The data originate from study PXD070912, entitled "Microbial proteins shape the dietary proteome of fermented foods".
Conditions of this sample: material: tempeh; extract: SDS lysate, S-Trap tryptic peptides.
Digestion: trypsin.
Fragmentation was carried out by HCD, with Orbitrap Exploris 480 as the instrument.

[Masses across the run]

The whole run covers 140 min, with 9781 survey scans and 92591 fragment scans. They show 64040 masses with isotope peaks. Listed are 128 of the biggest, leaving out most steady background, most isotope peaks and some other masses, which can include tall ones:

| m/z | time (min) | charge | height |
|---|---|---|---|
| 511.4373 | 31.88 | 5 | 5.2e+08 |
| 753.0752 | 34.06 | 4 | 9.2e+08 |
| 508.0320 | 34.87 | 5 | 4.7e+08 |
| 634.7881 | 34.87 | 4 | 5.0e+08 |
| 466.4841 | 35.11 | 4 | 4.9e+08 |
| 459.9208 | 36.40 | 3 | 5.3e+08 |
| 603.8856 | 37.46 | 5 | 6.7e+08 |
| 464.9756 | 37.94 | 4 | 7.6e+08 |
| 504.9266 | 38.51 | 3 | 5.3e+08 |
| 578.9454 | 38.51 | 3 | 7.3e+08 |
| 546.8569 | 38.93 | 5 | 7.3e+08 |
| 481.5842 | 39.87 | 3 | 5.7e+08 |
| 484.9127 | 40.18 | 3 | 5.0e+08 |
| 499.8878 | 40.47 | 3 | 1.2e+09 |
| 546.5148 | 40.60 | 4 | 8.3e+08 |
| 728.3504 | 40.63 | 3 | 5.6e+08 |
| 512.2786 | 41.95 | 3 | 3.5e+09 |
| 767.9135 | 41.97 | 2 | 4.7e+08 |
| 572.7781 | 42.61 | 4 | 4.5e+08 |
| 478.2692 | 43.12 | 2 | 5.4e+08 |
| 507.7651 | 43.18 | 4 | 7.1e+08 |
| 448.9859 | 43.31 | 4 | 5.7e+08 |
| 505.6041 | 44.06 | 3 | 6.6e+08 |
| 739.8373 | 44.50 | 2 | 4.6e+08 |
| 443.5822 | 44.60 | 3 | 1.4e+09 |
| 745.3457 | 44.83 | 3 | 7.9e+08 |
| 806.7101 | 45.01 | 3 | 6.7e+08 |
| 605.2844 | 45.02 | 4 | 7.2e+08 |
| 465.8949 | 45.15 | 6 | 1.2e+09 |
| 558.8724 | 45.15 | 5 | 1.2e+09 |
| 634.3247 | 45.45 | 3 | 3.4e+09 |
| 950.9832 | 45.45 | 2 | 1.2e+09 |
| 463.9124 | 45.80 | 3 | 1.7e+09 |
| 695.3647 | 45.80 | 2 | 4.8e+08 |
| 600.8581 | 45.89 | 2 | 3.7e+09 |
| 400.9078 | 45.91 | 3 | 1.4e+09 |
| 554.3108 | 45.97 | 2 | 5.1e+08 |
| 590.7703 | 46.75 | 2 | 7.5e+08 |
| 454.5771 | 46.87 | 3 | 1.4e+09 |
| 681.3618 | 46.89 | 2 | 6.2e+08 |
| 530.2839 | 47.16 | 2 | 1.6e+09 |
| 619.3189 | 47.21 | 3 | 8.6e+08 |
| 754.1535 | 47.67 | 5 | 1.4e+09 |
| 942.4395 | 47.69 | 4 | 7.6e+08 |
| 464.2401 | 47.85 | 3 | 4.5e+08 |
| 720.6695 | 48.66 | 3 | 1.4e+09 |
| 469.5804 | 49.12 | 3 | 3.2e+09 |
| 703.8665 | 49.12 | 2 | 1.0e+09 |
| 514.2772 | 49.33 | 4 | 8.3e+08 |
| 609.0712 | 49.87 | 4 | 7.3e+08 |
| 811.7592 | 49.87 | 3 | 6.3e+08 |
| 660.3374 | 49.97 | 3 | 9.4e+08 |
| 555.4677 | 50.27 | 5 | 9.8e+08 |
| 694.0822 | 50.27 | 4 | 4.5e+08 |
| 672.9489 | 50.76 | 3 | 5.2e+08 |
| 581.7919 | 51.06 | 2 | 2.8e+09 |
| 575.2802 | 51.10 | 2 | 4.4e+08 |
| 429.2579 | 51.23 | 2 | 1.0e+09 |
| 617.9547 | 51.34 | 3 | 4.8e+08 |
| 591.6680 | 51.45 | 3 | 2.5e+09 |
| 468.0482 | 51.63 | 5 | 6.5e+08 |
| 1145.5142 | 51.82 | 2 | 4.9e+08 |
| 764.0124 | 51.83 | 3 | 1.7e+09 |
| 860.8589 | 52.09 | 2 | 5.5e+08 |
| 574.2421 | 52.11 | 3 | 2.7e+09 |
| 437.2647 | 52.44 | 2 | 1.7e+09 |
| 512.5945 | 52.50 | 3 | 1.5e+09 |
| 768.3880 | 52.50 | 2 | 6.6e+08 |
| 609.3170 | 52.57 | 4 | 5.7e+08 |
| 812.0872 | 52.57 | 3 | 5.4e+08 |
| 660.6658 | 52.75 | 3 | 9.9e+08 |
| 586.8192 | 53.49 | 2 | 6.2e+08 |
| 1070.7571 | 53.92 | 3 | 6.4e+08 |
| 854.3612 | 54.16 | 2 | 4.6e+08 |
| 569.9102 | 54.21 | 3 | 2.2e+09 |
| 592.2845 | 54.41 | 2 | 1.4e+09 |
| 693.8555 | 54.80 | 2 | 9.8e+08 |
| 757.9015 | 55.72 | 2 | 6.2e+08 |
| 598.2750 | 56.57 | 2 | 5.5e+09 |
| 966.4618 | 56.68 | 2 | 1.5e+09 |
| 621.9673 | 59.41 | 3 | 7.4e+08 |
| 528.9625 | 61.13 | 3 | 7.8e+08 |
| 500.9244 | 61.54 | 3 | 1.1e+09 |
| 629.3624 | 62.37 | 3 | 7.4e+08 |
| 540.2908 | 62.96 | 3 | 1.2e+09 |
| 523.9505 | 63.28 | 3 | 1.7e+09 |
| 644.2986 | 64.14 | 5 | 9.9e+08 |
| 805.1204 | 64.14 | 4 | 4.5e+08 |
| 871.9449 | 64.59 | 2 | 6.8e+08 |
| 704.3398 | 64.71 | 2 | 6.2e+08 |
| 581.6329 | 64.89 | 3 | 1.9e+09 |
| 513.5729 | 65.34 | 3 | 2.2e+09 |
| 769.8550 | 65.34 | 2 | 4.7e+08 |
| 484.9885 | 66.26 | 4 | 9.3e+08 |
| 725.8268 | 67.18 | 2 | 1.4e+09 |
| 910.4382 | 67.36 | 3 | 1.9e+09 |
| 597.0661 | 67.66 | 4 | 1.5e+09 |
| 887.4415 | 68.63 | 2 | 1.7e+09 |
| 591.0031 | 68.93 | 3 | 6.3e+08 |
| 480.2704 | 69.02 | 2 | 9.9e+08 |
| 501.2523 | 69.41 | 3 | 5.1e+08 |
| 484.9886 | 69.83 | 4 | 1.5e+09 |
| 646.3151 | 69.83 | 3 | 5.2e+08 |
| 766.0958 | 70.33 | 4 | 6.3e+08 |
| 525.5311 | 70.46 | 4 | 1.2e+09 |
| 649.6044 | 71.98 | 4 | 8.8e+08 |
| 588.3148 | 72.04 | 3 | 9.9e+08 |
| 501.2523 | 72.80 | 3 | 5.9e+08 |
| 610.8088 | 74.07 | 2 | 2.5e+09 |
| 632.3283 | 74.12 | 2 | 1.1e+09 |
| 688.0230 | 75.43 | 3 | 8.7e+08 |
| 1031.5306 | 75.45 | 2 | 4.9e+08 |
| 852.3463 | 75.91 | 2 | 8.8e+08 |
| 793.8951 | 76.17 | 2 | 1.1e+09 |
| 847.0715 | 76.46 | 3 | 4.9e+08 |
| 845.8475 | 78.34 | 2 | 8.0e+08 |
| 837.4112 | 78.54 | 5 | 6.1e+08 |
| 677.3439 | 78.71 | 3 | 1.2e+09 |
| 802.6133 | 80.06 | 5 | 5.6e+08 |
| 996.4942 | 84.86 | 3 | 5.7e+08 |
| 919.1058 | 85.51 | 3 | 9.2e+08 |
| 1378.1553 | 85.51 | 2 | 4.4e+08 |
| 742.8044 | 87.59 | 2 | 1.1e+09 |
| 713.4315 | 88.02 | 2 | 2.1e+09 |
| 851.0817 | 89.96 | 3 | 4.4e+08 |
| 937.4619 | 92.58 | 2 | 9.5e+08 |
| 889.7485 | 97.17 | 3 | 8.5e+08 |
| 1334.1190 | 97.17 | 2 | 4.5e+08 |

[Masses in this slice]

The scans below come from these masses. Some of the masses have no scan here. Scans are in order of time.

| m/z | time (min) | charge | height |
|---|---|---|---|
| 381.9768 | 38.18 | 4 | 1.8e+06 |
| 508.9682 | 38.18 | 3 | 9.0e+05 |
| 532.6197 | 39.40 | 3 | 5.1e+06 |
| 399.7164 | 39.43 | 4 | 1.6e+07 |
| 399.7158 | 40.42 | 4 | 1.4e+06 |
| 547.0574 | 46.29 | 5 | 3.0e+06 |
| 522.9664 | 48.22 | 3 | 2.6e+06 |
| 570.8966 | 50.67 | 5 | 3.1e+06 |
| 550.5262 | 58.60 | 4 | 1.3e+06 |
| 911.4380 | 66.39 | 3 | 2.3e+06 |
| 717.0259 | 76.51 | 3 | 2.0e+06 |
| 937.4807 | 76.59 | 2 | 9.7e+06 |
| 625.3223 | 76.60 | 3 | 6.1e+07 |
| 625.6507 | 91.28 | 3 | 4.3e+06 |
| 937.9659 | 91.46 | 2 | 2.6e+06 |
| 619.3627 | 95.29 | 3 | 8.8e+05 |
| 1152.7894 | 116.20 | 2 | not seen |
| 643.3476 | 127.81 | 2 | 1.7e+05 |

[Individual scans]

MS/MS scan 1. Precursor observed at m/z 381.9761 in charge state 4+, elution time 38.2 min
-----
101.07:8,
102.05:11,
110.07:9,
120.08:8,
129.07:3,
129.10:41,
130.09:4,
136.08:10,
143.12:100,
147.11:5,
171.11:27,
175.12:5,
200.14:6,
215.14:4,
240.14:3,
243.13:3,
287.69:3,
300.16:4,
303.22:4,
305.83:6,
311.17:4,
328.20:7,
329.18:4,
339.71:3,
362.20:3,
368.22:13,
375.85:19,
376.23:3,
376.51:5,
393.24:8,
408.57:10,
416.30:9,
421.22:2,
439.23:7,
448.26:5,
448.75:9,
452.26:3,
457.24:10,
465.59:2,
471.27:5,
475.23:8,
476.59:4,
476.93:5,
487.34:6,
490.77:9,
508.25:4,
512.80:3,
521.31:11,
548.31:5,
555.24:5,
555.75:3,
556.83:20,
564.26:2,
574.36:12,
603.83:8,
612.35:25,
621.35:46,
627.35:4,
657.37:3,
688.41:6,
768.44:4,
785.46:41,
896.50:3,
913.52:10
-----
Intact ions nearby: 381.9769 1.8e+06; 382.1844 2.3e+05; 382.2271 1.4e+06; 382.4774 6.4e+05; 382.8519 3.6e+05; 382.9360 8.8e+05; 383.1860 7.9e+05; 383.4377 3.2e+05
Labelled peaks:
Imm-Q: 101.07
Imm-E: 102.05
y1-H2O+: 129.10
y1-NH3+: 130.09
a2+: 143.12
y1+: 147.11
b2+: 171.11
y3-NH3++: 200.14
IE-CO internal: 215.14
IE internal: 243.13
y5++: 287.69
GIE internal: 300.16
y2+: 303.22
AKQ internal: 328.20
b7-NH3++: 362.20
y7++: 393.24
y3+: 416.30
y8-H2O++: 448.26
y8-NH3++: 448.75
y12+++: 452.26
EAKQ internal: 457.24
y13+++: 471.27
y4+: 487.34
y9-NH3++: 512.80
y9++: 521.31
y10-NH3++: 548.31
y10++: 556.83
y5+: 574.36
y11-H2O++: 612.35
y11++: 621.35
y6+: 688.41
y7-NH3+: 768.44
y7+: 785.46
y8-NH3+: 896.50
y8+: 913.52
Likeliest peptide: IGIEAKQPNSAIRK
Probability: 99%
Next best: none

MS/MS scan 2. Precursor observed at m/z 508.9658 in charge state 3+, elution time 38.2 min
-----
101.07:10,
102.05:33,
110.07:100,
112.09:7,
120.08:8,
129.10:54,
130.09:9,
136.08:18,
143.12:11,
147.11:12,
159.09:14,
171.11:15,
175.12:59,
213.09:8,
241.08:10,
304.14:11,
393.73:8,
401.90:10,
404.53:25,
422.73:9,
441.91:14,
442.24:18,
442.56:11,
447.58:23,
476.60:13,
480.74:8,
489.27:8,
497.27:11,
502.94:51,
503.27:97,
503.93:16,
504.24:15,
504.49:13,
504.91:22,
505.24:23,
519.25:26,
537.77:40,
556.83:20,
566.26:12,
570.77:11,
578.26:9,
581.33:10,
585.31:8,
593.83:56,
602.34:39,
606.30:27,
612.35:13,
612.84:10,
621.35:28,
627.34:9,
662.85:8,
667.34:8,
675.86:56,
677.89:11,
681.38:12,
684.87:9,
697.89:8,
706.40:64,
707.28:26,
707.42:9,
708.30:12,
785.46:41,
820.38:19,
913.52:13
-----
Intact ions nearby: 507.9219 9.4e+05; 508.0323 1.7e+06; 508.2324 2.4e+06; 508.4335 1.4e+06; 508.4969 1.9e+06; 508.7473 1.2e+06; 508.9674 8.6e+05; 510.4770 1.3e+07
The same neutral mass as scan 1, in a different charge state and at about the same time. Shared peaks include that scan's b2+, y1+, y7+, y8+, y10++ and y11++.
Labelled peaks:
Imm-Q: 101.07
Imm-E: 102.05
Imm-R-NH3: 112.09
y1-H2O+: 129.10
y1-NH3+: 130.09
a2+: 143.12
y1+: 147.11
b2+: 171.11
y10++: 556.83
y11-H2O++: 612.35
y11++: 621.35
y12++: 677.89
b13-NH3++: 681.38
y13-NH3++: 697.89
y13++: 706.40
y7+: 785.46
y8+: 913.52
Likeliest peptide: IGIEAKQPNSAIRK
Probability: 99%
Next best: none

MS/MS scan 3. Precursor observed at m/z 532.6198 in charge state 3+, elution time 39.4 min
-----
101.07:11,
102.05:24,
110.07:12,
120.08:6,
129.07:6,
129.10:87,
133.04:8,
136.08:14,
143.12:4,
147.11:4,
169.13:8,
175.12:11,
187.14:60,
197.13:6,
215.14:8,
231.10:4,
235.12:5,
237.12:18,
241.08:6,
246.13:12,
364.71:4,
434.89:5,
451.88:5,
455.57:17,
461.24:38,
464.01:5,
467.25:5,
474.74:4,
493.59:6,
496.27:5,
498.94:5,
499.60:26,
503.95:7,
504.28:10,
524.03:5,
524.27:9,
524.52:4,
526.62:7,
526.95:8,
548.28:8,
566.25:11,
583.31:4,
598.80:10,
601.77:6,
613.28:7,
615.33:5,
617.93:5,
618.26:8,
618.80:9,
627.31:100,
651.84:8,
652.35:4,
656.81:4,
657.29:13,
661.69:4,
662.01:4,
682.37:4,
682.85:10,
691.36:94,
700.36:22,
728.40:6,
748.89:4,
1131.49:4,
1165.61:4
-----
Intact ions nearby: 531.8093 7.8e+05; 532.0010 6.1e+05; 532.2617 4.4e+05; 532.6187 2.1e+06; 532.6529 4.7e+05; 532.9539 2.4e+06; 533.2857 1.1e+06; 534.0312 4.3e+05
Labelled peaks:
Imm-H: 110.07
Imm-F: 120.08
Imm-Y: 136.08
y1+: 175.12
a2+: 187.14
b2-H2O+: 197.13
b2+: 215.14
y11+++: 461.24
y7++: 474.74
y12+++: 498.94
precursor-H2O+++: 526.62
precursor-NH3+++: 526.95
y8++: 548.28
y9++: 598.80
y10-NH3++: 618.80
y10++: 627.31
y11++: 691.36
Likeliest peptide: TLKGTFYGHYRPR
Probability: 99%
Next best: none

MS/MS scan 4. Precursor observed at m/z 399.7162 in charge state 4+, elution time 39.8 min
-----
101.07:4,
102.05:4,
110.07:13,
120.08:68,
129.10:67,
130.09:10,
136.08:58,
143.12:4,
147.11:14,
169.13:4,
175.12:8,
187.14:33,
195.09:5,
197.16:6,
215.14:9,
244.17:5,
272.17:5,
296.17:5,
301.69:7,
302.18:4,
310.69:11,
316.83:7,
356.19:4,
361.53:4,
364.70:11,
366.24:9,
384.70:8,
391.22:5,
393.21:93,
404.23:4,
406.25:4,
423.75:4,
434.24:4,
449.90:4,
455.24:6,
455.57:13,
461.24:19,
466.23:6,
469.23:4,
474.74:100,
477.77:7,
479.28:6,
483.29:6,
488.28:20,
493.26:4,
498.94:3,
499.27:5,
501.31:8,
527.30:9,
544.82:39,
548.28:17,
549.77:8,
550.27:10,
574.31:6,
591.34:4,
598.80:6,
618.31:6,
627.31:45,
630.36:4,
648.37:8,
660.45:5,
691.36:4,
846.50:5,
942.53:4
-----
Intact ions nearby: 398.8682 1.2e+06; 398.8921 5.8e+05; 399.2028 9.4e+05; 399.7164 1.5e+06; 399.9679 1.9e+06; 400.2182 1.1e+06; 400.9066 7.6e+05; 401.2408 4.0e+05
The same neutral mass as scan 3, at another charge and at about the same time. The peaks in common include that scan's y1+, y7++, y8++, y9++, y10++, y11++, y11+++ and y12+++.
Labelled peaks:
Imm-H: 110.07
Imm-F: 120.08
Imm-Y: 136.08
y1+: 175.12
a2+: 187.14
GH internal: 195.09
b2+: 215.14
y2+: 272.17
y4++: 296.17
y7+++: 316.83
y5-NH3++: 356.19
y5++: 364.70
y6-NH3++: 384.70
y6++: 393.21
KGTF internal: 434.24
y11+++: 461.24
y7-NH3++: 466.23
y7++: 474.74
b5-H2O+: 483.29
y12+++: 498.94
y12+++ isotope: 499.27
b5+: 501.31
y8++: 548.28
y4-NH3+: 574.31
y4+: 591.34
y9++: 598.80
y10-H2O++: 618.31
y10++: 627.31
b6-H2O+: 630.36
b6+: 648.37
y11++: 691.36
Likeliest peptide: TLKGTFYGHYRPR
Probability: 99%
Next best: none

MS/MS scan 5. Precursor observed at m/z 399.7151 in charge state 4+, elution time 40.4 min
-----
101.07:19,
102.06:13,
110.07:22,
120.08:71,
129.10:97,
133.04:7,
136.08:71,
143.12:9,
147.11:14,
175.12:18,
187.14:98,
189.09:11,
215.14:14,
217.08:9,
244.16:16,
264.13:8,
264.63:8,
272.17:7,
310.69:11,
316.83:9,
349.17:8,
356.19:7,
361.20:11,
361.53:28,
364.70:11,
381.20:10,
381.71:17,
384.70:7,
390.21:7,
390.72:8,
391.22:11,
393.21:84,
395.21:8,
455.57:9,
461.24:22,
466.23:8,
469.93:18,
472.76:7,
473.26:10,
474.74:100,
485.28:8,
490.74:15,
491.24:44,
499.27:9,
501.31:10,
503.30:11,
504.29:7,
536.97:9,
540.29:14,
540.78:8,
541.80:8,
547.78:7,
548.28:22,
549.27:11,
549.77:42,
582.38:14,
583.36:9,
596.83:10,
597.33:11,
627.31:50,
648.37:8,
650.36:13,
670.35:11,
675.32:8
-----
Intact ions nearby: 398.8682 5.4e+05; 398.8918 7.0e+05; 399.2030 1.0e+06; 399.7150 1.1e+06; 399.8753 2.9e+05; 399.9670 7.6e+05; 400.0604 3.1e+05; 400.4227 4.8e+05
Same precursor as scan 4. Recurring here: scan 4's y2+, y5++, y6++, y7++, y7+++, y8++, y10++ and y11+++.
Labelled peaks:
Imm-H: 110.07
Imm-F: 120.08
Imm-Y: 136.08
y1+: 175.12
a2+: 187.14
b2+: 215.14
y2+: 272.17
y7+++: 316.83
y5-NH3++: 356.19
y5++: 364.70
y6-NH3++: 384.70
y6++: 393.21
precursor-H2O++++: 395.21
y11+++: 461.24
y7-NH3++: 466.23
y7++: 474.74
b5+: 501.31
y8++: 548.28
y10++: 627.31
b6+: 648.37
Likeliest peptide: TLKGTFYGHYRPR
Probability: 99%
Next best: none

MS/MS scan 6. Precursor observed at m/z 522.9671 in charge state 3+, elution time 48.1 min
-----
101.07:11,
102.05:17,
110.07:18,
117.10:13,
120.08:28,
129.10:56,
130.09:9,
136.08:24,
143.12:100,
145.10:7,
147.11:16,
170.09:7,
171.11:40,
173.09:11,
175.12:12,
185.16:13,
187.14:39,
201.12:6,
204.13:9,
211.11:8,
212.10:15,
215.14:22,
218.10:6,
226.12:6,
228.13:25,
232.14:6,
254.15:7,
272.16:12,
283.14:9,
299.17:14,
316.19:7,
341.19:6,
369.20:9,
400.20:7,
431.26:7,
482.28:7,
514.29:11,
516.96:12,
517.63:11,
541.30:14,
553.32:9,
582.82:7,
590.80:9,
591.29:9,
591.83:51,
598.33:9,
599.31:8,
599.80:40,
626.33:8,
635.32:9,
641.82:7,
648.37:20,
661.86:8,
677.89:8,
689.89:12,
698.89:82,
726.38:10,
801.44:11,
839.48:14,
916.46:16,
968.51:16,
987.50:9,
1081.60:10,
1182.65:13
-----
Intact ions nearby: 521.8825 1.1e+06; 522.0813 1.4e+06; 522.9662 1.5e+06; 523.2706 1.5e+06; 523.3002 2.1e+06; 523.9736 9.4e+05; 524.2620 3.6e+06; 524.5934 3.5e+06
Labelled peaks:
Imm-Q: 101.07
Imm-E: 102.05
Imm-H: 110.07
y1-H2O+: 129.10
y1-NH3+: 130.09
a2+: 143.12
y1+: 147.11
b2+: 171.11
TL-CO internal: 187.14
VT internal: 201.12
y2+: 204.13
TL internal: 215.14
b3-H2O+: 254.15
b3+: 272.16
TLT internal: 316.19
y3+: 341.19
precursor-H2O+++: 516.96
y9++: 541.30
y10-H2O++: 582.82
y10++: 591.83
y5+: 598.33
y11++: 648.37
y12-H2O++: 689.89
y12++: 698.89
y6+: 726.38
y7+: 839.48
y8+: 968.51
y9+: 1081.60
y10+: 1182.65
Likeliest peptide: AVTLTLEIQKEHGK
Probability: 99%
Next best: none

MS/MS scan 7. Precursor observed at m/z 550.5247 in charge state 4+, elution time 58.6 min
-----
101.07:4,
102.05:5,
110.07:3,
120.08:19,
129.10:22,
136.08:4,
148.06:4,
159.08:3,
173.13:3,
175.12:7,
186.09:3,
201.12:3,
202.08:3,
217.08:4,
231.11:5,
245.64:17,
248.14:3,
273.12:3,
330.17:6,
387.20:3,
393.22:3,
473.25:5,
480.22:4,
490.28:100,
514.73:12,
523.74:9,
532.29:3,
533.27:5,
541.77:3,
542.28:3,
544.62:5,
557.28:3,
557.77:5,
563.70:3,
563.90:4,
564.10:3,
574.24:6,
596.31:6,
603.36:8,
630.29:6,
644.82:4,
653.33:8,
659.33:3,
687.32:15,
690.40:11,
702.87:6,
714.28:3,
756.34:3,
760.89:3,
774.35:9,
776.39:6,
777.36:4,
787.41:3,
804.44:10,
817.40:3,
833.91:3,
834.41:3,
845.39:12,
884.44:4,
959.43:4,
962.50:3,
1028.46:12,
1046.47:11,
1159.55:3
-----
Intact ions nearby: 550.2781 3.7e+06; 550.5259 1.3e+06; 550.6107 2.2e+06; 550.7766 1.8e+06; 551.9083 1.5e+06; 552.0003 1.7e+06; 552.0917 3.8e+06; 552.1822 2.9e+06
Labelled peaks:
a1+: 101.07
Imm-E: 102.05
Imm-H: 110.07
Imm-F: 120.08
y1+: 148.06
a2+: 248.14
b5+: 533.27
y10++: 596.31
b6-H2O+: 630.29
y11-NH3++: 644.82
y11++: 653.33
y12++: 702.87
y13++: 776.39
b7-H2O+: 777.36
y14++: 833.91
y7-NH3+: 834.41
y15++: 884.44
Likeliest peptide: QFGVTDFVNPKDHNKPVQE
Probability: 90%
Next best: none

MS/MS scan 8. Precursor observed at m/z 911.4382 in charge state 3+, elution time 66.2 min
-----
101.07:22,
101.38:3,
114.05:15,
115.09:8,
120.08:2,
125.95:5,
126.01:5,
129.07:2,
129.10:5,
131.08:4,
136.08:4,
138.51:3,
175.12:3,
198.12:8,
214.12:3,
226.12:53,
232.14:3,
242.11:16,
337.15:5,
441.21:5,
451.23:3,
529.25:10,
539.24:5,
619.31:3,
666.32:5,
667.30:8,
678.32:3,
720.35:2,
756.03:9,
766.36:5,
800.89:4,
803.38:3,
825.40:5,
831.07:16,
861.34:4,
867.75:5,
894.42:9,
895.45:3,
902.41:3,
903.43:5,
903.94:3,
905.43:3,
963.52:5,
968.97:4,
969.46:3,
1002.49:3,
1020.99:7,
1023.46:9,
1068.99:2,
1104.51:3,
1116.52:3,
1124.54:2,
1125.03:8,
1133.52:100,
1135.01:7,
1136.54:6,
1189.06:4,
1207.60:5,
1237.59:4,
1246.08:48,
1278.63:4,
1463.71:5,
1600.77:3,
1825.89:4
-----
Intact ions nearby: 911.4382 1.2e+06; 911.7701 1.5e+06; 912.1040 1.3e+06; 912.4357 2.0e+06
Labelled peaks:
Imm-Q: 101.07
b1+: 114.05
Imm-F: 120.08
y1+: 175.12
QP-CO internal: 198.12
a2+: 214.12
QP internal: 226.12
y2+: 232.14
b2+: 242.11
QPQS internal: 441.21
QPQP internal: 451.23
y4+: 539.24
PQPQSQ internal: 666.32
y5+: 667.30
y6+: 766.36
y14++: 800.89
y22+++: 831.07
y7+: 894.42
precursor-H2O+++: 905.43
y17-NH3++: 968.97
y18++: 1020.99
y8+: 1023.46
y20-H2O++: 1124.54
y20-NH3++: 1125.03
y9+: 1136.54
y21-NH3++: 1189.06
y10+: 1207.60
y22-NH3++: 1237.59
y11+: 1278.63
y13+: 1463.71
y14+: 1600.77
y16+: 1825.89
Likeliest peptide: [Acetyl]-AQPQPQSQPQHGQAALEQVQC[Carbamidomethyl]FGR
Probability: 99%
Next best: none

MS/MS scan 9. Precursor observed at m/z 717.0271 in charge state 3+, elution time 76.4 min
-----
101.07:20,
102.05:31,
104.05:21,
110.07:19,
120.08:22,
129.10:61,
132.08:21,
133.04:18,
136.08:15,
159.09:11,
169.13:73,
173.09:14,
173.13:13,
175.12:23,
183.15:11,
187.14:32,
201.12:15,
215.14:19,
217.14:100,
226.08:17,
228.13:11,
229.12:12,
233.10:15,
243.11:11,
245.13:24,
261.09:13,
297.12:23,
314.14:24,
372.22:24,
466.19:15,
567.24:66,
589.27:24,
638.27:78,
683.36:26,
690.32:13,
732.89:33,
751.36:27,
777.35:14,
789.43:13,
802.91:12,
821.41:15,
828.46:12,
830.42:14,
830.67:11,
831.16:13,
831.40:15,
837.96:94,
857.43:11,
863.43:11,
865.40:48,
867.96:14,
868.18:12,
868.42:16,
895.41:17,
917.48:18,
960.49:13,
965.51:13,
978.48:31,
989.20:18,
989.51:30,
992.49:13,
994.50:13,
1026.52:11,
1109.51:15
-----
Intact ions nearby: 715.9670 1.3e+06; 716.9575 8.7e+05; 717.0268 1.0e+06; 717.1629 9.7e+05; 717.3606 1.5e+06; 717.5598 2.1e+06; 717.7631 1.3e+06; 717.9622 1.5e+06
Labelled peaks:
Imm-Q: 101.07
a1+: 102.05
Imm-H: 110.07
y1-H2O+: 129.10
Imm-C(cam): 133.04
a2+: 173.09
b3-H2O+: 297.12
y4+: 372.22
y13++: 683.36
y14++: 732.89
y15++: 789.43
y8+: 828.46
y16++: 837.96
y9+: 965.51
Likeliest peptide: EANC[Carbamidomethyl]PIVADITHSLQQPAGK
Probability: 90%
Next best: none

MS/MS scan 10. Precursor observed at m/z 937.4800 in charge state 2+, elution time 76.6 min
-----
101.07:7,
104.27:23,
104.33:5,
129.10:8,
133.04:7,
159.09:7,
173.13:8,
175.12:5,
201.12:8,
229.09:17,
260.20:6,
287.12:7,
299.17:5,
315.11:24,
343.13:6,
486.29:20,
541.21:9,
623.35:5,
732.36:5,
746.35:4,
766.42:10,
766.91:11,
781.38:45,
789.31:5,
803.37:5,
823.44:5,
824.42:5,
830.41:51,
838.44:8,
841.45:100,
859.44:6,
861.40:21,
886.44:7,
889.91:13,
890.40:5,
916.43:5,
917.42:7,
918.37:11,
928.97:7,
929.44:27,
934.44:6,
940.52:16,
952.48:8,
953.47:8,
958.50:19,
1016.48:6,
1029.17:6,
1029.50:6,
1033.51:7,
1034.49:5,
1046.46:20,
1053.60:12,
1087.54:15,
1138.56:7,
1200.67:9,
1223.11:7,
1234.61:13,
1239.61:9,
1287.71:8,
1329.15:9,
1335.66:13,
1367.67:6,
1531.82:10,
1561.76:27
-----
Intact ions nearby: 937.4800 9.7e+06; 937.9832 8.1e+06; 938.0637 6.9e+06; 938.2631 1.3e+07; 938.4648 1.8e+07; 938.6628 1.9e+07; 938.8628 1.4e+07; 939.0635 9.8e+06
Labelled peaks:
Imm-Q: 101.07
y1+: 175.12
b2+: 229.09
b3+: 343.13
y13++: 766.42
y13++ isotope: 766.91
y14++: 823.44
y7-NH3+: 824.42
y7+: 841.45
b8-H2O+: 916.43
b8-NH3+: 917.42
precursor-NH3++: 928.97
b8+: 934.44
y8+: 940.52
b9-NH3+: 1016.48
b9+: 1033.51
y9+: 1053.60
y10+: 1200.67
y11+: 1287.71
y13+: 1531.82
Likeliest peptide: NNNPFSFLVPPKESQR
Probability: 99%
Next best: none

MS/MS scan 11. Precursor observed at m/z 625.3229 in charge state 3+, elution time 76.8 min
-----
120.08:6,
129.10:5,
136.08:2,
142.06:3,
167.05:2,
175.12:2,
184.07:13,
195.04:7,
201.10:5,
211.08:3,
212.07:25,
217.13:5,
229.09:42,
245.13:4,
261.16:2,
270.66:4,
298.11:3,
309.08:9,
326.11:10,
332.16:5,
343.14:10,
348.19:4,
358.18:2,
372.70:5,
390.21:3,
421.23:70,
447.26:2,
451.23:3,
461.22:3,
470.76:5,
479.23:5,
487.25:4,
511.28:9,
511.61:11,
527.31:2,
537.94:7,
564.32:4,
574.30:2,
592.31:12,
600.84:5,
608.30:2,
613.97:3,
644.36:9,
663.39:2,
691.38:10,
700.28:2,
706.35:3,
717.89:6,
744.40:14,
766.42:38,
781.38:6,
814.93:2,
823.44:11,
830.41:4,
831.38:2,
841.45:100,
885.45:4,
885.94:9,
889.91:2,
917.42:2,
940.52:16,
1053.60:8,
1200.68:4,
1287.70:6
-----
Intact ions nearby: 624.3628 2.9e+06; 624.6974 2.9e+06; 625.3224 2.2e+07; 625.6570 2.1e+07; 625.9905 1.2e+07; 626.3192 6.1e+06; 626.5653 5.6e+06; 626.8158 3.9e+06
The same neutral mass as scan 10, at another charge and at about the same time. Shared peaks include that scan's y1+, y7+, y8+, y9+, y10+, y11+, y13++ and y14++.
Labelled peaks:
Imm-F: 120.08
y1+: 175.12
a2+: 201.10
b2-H2O+: 211.08
b2-NH3+: 212.07
PF-CO internal: 217.13
b2+: 229.09
PF internal: 245.13
FL internal: 261.16
b3-NH3+: 326.11
PFS internal: 332.16
b3+: 343.14
SFL internal: 348.19
y6++: 372.70
y3+: 390.21
y7++: 421.23
SFLV internal: 447.26
y8++: 470.76
PFSF internal: 479.23
y13+++: 511.28
y13+++ isotope: 511.61
PFSFL internal: 592.31
y10++: 600.84
y11++: 644.36
PFSFLV internal: 691.38
y12++: 717.89
y6+: 744.40
y13++: 766.42
y14-NH3++: 814.93
y14++: 823.44
y7+: 841.45
b8-NH3+: 917.42
y8+: 940.52
y9+: 1053.60
y10+: 1200.68
y11+: 1287.70
Likeliest peptide: NNNPFSFLVPPKESQR
Probability: 99%
Next best: none

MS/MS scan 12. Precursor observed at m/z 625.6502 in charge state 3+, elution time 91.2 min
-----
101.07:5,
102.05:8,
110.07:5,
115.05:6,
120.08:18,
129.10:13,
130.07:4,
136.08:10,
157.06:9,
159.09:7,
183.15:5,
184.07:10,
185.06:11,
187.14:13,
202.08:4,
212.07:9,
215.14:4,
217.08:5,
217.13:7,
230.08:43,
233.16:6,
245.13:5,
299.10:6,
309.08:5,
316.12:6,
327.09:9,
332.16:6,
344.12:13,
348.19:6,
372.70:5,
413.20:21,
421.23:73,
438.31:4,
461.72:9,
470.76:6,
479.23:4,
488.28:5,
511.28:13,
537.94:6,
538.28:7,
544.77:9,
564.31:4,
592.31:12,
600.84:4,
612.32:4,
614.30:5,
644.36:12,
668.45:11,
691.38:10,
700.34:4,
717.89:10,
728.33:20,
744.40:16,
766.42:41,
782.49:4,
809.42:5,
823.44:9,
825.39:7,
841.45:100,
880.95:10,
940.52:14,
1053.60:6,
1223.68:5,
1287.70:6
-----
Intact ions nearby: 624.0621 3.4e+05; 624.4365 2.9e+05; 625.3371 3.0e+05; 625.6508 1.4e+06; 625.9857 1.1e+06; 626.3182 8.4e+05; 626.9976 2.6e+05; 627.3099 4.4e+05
Relative to scan 11, this peptide measures about 0.98 Da heavier. The peaks in common include that scan's y9+, y10++, y11+, y11++, y12++, y13++, y13+++ and y14++. Shifted by that mass: scan 11's b2+ to 230.08, b3+ to 344.12.
Labelled peaks:
Imm-Q: 101.07
Imm-E: 102.05
Imm-F: 120.08
a2+: 202.08
b2-H2O+: 212.07
ES internal: 217.08
PF-CO internal: 217.13
b2+: 230.08
PF internal: 245.13
a3+: 316.12
b3-NH3+: 327.09
PFS internal: 332.16
b3+: 344.12
SFL internal: 348.19
y6++: 372.70
y7++: 421.23
y8++: 470.76
PFSF internal: 479.23
y13+++: 511.28
PFSFL internal: 592.31
y10++: 600.84
y11++: 644.36
PFSFLV internal: 691.38
y12++: 717.89
y6+: 744.40
y13++: 766.42
y14++: 823.44
y7+: 841.45
y15++: 880.95
y8+: 940.52
y9+: 1053.60
y11+: 1287.70
Likeliest peptide: NN[Deamidated]NPFSFLVPPKESQR
Probability: 75%
Next best: N[Deamidated]NNPFSFLVPPKESQR (20%)
The site of the modification is ambiguous.

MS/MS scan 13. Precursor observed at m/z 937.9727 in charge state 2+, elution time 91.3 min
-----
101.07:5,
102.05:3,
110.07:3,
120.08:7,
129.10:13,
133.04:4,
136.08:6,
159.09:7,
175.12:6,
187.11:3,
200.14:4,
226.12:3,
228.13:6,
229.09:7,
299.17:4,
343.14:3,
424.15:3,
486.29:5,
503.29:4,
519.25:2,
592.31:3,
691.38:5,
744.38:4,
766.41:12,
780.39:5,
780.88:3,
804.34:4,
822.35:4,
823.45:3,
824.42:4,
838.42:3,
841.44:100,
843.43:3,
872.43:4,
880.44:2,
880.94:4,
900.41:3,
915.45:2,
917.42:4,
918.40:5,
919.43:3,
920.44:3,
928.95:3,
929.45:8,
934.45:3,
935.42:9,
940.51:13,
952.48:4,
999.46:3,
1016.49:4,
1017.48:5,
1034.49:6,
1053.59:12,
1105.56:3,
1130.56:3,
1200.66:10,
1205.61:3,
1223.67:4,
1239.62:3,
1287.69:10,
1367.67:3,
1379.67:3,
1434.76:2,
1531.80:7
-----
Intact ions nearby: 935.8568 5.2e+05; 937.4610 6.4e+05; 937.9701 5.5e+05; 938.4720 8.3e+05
Relative to scan 11, the neutral mass is about 0.98 Da heavier. Shared peaks include scan 11's y1+, y6+, y7+, y8+, y9+, y10+, y11+ and y13++.
Labelled peaks:
Imm-Q: 101.07
Imm-E: 102.05
Imm-F: 120.08
y1+: 175.12
b2+: 229.09
b4-NH3+: 424.15
y4+: 519.25
y10-NH3++: 592.31
y6+: 744.38
y13++: 766.41
b7-H2O+: 804.34
b7+: 822.35
y7-H2O+: 823.45
y7-NH3+: 824.42
y7+: 841.44
y15-NH3++: 872.43
y15++: 880.94
b8-H2O+: 917.42
b8-NH3+: 918.40
precursor-H2O++: 928.95
precursor-NH3++: 929.45
b8+: 935.42
y8+: 940.51
b9-H2O+: 1016.49
b9-NH3+: 1017.48
b9+: 1034.49
y9+: 1053.59
y10+: 1200.66
y11+: 1287.69
y12+: 1434.76
y13+: 1531.80
Likeliest peptide: NNN[Deamidated]PFSFLVPPKESQR
Probability: 75%
Next best: NN[Deamidated]NPFSFLVPPKESQR (20%)
The site of the modification is ambiguous.

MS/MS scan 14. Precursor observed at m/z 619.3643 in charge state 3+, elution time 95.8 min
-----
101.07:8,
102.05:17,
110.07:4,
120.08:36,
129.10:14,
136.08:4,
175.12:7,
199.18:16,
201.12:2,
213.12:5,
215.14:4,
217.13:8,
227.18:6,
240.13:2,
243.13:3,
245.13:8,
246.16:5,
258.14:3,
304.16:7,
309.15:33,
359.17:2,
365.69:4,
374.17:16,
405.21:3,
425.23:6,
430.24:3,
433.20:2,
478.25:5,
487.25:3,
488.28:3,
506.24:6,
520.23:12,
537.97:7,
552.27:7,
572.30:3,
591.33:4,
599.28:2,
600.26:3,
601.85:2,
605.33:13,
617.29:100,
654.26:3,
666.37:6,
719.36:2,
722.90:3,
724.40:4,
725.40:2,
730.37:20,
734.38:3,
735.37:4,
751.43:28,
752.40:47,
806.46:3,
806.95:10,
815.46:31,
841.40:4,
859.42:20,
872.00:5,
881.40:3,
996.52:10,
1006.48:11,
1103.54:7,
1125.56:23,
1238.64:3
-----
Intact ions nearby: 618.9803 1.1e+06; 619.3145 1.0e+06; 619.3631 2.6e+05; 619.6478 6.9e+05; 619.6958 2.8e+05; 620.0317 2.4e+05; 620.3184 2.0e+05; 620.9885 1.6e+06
Labelled peaks:
Imm-Q: 101.07
Imm-E: 102.05
Imm-F: 120.08
y1+: 175.12
a2+: 199.18
b2+: 227.18
y2+: 246.16
y4+: 488.28
y10++: 601.85
y11++: 666.37
y13++: 751.43
y14-H2O++: 806.46
y14-NH3++: 806.95
y14++: 815.46
y15++: 872.00
Likeliest peptide: LLQGIENFRLAILEAR
Probability: 99%
Next best: none
Likely also present: KESLFFPFELPSEER/3 at m/z 618.98, with b2+ 258.14, y2+ 304.16, y3+ 433.20, y4+ 520.23, b5+ 605.33, y5+ 617.29, y6+ 730.37, b6+ 752.40, y7+ 859.42, b8+ 996.52, y8+ 1006.48, y9+ 1103.54, b9+ 1125.56, b10+ 1238.64

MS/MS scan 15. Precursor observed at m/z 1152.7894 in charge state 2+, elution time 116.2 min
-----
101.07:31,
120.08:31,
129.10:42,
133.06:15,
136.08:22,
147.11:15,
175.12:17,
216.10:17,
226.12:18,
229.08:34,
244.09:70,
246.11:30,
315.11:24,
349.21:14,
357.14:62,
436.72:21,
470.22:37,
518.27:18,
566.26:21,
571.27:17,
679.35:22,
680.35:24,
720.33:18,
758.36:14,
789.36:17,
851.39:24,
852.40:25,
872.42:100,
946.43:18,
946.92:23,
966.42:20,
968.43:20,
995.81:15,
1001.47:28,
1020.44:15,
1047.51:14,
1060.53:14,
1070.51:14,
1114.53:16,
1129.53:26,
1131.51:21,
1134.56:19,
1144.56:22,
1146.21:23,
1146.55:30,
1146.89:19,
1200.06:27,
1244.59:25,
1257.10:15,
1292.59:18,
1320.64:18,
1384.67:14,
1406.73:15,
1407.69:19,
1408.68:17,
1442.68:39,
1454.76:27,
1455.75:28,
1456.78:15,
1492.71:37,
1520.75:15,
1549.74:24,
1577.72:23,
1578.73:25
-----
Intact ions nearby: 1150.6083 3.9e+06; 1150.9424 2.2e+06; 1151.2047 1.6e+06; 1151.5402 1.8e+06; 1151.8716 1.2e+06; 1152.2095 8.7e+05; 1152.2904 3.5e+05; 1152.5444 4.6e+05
Labelled peaks: no ion series assigned
Likeliest peptide: unidentified

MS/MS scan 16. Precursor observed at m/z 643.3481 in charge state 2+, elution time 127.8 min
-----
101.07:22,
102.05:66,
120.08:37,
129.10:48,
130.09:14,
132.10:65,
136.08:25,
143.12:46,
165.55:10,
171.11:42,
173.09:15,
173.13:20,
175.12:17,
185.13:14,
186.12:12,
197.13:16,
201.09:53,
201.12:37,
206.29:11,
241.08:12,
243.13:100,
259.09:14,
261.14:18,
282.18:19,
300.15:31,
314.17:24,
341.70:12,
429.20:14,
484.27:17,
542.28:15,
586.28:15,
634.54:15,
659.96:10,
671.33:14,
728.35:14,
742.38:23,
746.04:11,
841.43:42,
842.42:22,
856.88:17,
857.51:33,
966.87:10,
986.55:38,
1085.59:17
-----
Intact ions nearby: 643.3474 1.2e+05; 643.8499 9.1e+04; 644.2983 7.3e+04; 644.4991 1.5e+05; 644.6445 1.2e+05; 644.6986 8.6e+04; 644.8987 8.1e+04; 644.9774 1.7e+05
Labelled peaks:
Imm-E: 102.05
y1+: 132.10
a2+: 143.12
b2+: 171.11
EA-CO internal: 173.09
LA internal: 185.13
EA internal: 201.09
y2-H2O+: 243.13
y2+: 261.14
b3+: 300.15
y3-H2O+: 314.17
b4+: 429.20
b5+: 542.28
b6+: 671.33
b7+: 742.38
b8+: 841.43
y8+: 857.51
y9+: 986.55
Likeliest peptide: GLEELEAVLAEL
Probability: 99%
Next best: none

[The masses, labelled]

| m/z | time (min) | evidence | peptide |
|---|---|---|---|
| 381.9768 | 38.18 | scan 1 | IGIEAKQPNSAIRK |
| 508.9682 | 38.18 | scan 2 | IGIEAKQPNSAIRK |
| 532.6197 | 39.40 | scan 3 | TLKGTFYGHYRPR |
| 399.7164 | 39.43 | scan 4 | TLKGTFYGHYRPR |
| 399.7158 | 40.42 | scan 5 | TLKGTFYGHYRPR |
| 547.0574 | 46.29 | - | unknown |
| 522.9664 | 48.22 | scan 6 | AVTLTLEIQKEHGK |
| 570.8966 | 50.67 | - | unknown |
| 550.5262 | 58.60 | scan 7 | QFGVTDFVNPKDHNKPVQE |
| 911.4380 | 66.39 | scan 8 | [Acetyl]-AQPQPQSQPQHGQAALEQVQC[Carbamidomethyl]FGR |
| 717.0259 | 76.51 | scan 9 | EANC[Carbamidomethyl]PIVADITHSLQQPAGK |
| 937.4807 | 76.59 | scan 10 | NNNPFSFLVPPKESQR |
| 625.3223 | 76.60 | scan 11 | NNNPFSFLVPPKESQR |
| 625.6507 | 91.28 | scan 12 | NN[Deamidated]NPFSFLVPPKESQR (site uncertain) |
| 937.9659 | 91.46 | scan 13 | NNN[Deamidated]PFSFLVPPKESQR (site uncertain) |
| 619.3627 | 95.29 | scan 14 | LLQGIENFRLAILEAR |
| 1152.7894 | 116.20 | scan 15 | unknown |
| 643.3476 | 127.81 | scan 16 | GLEELEAVLAEL |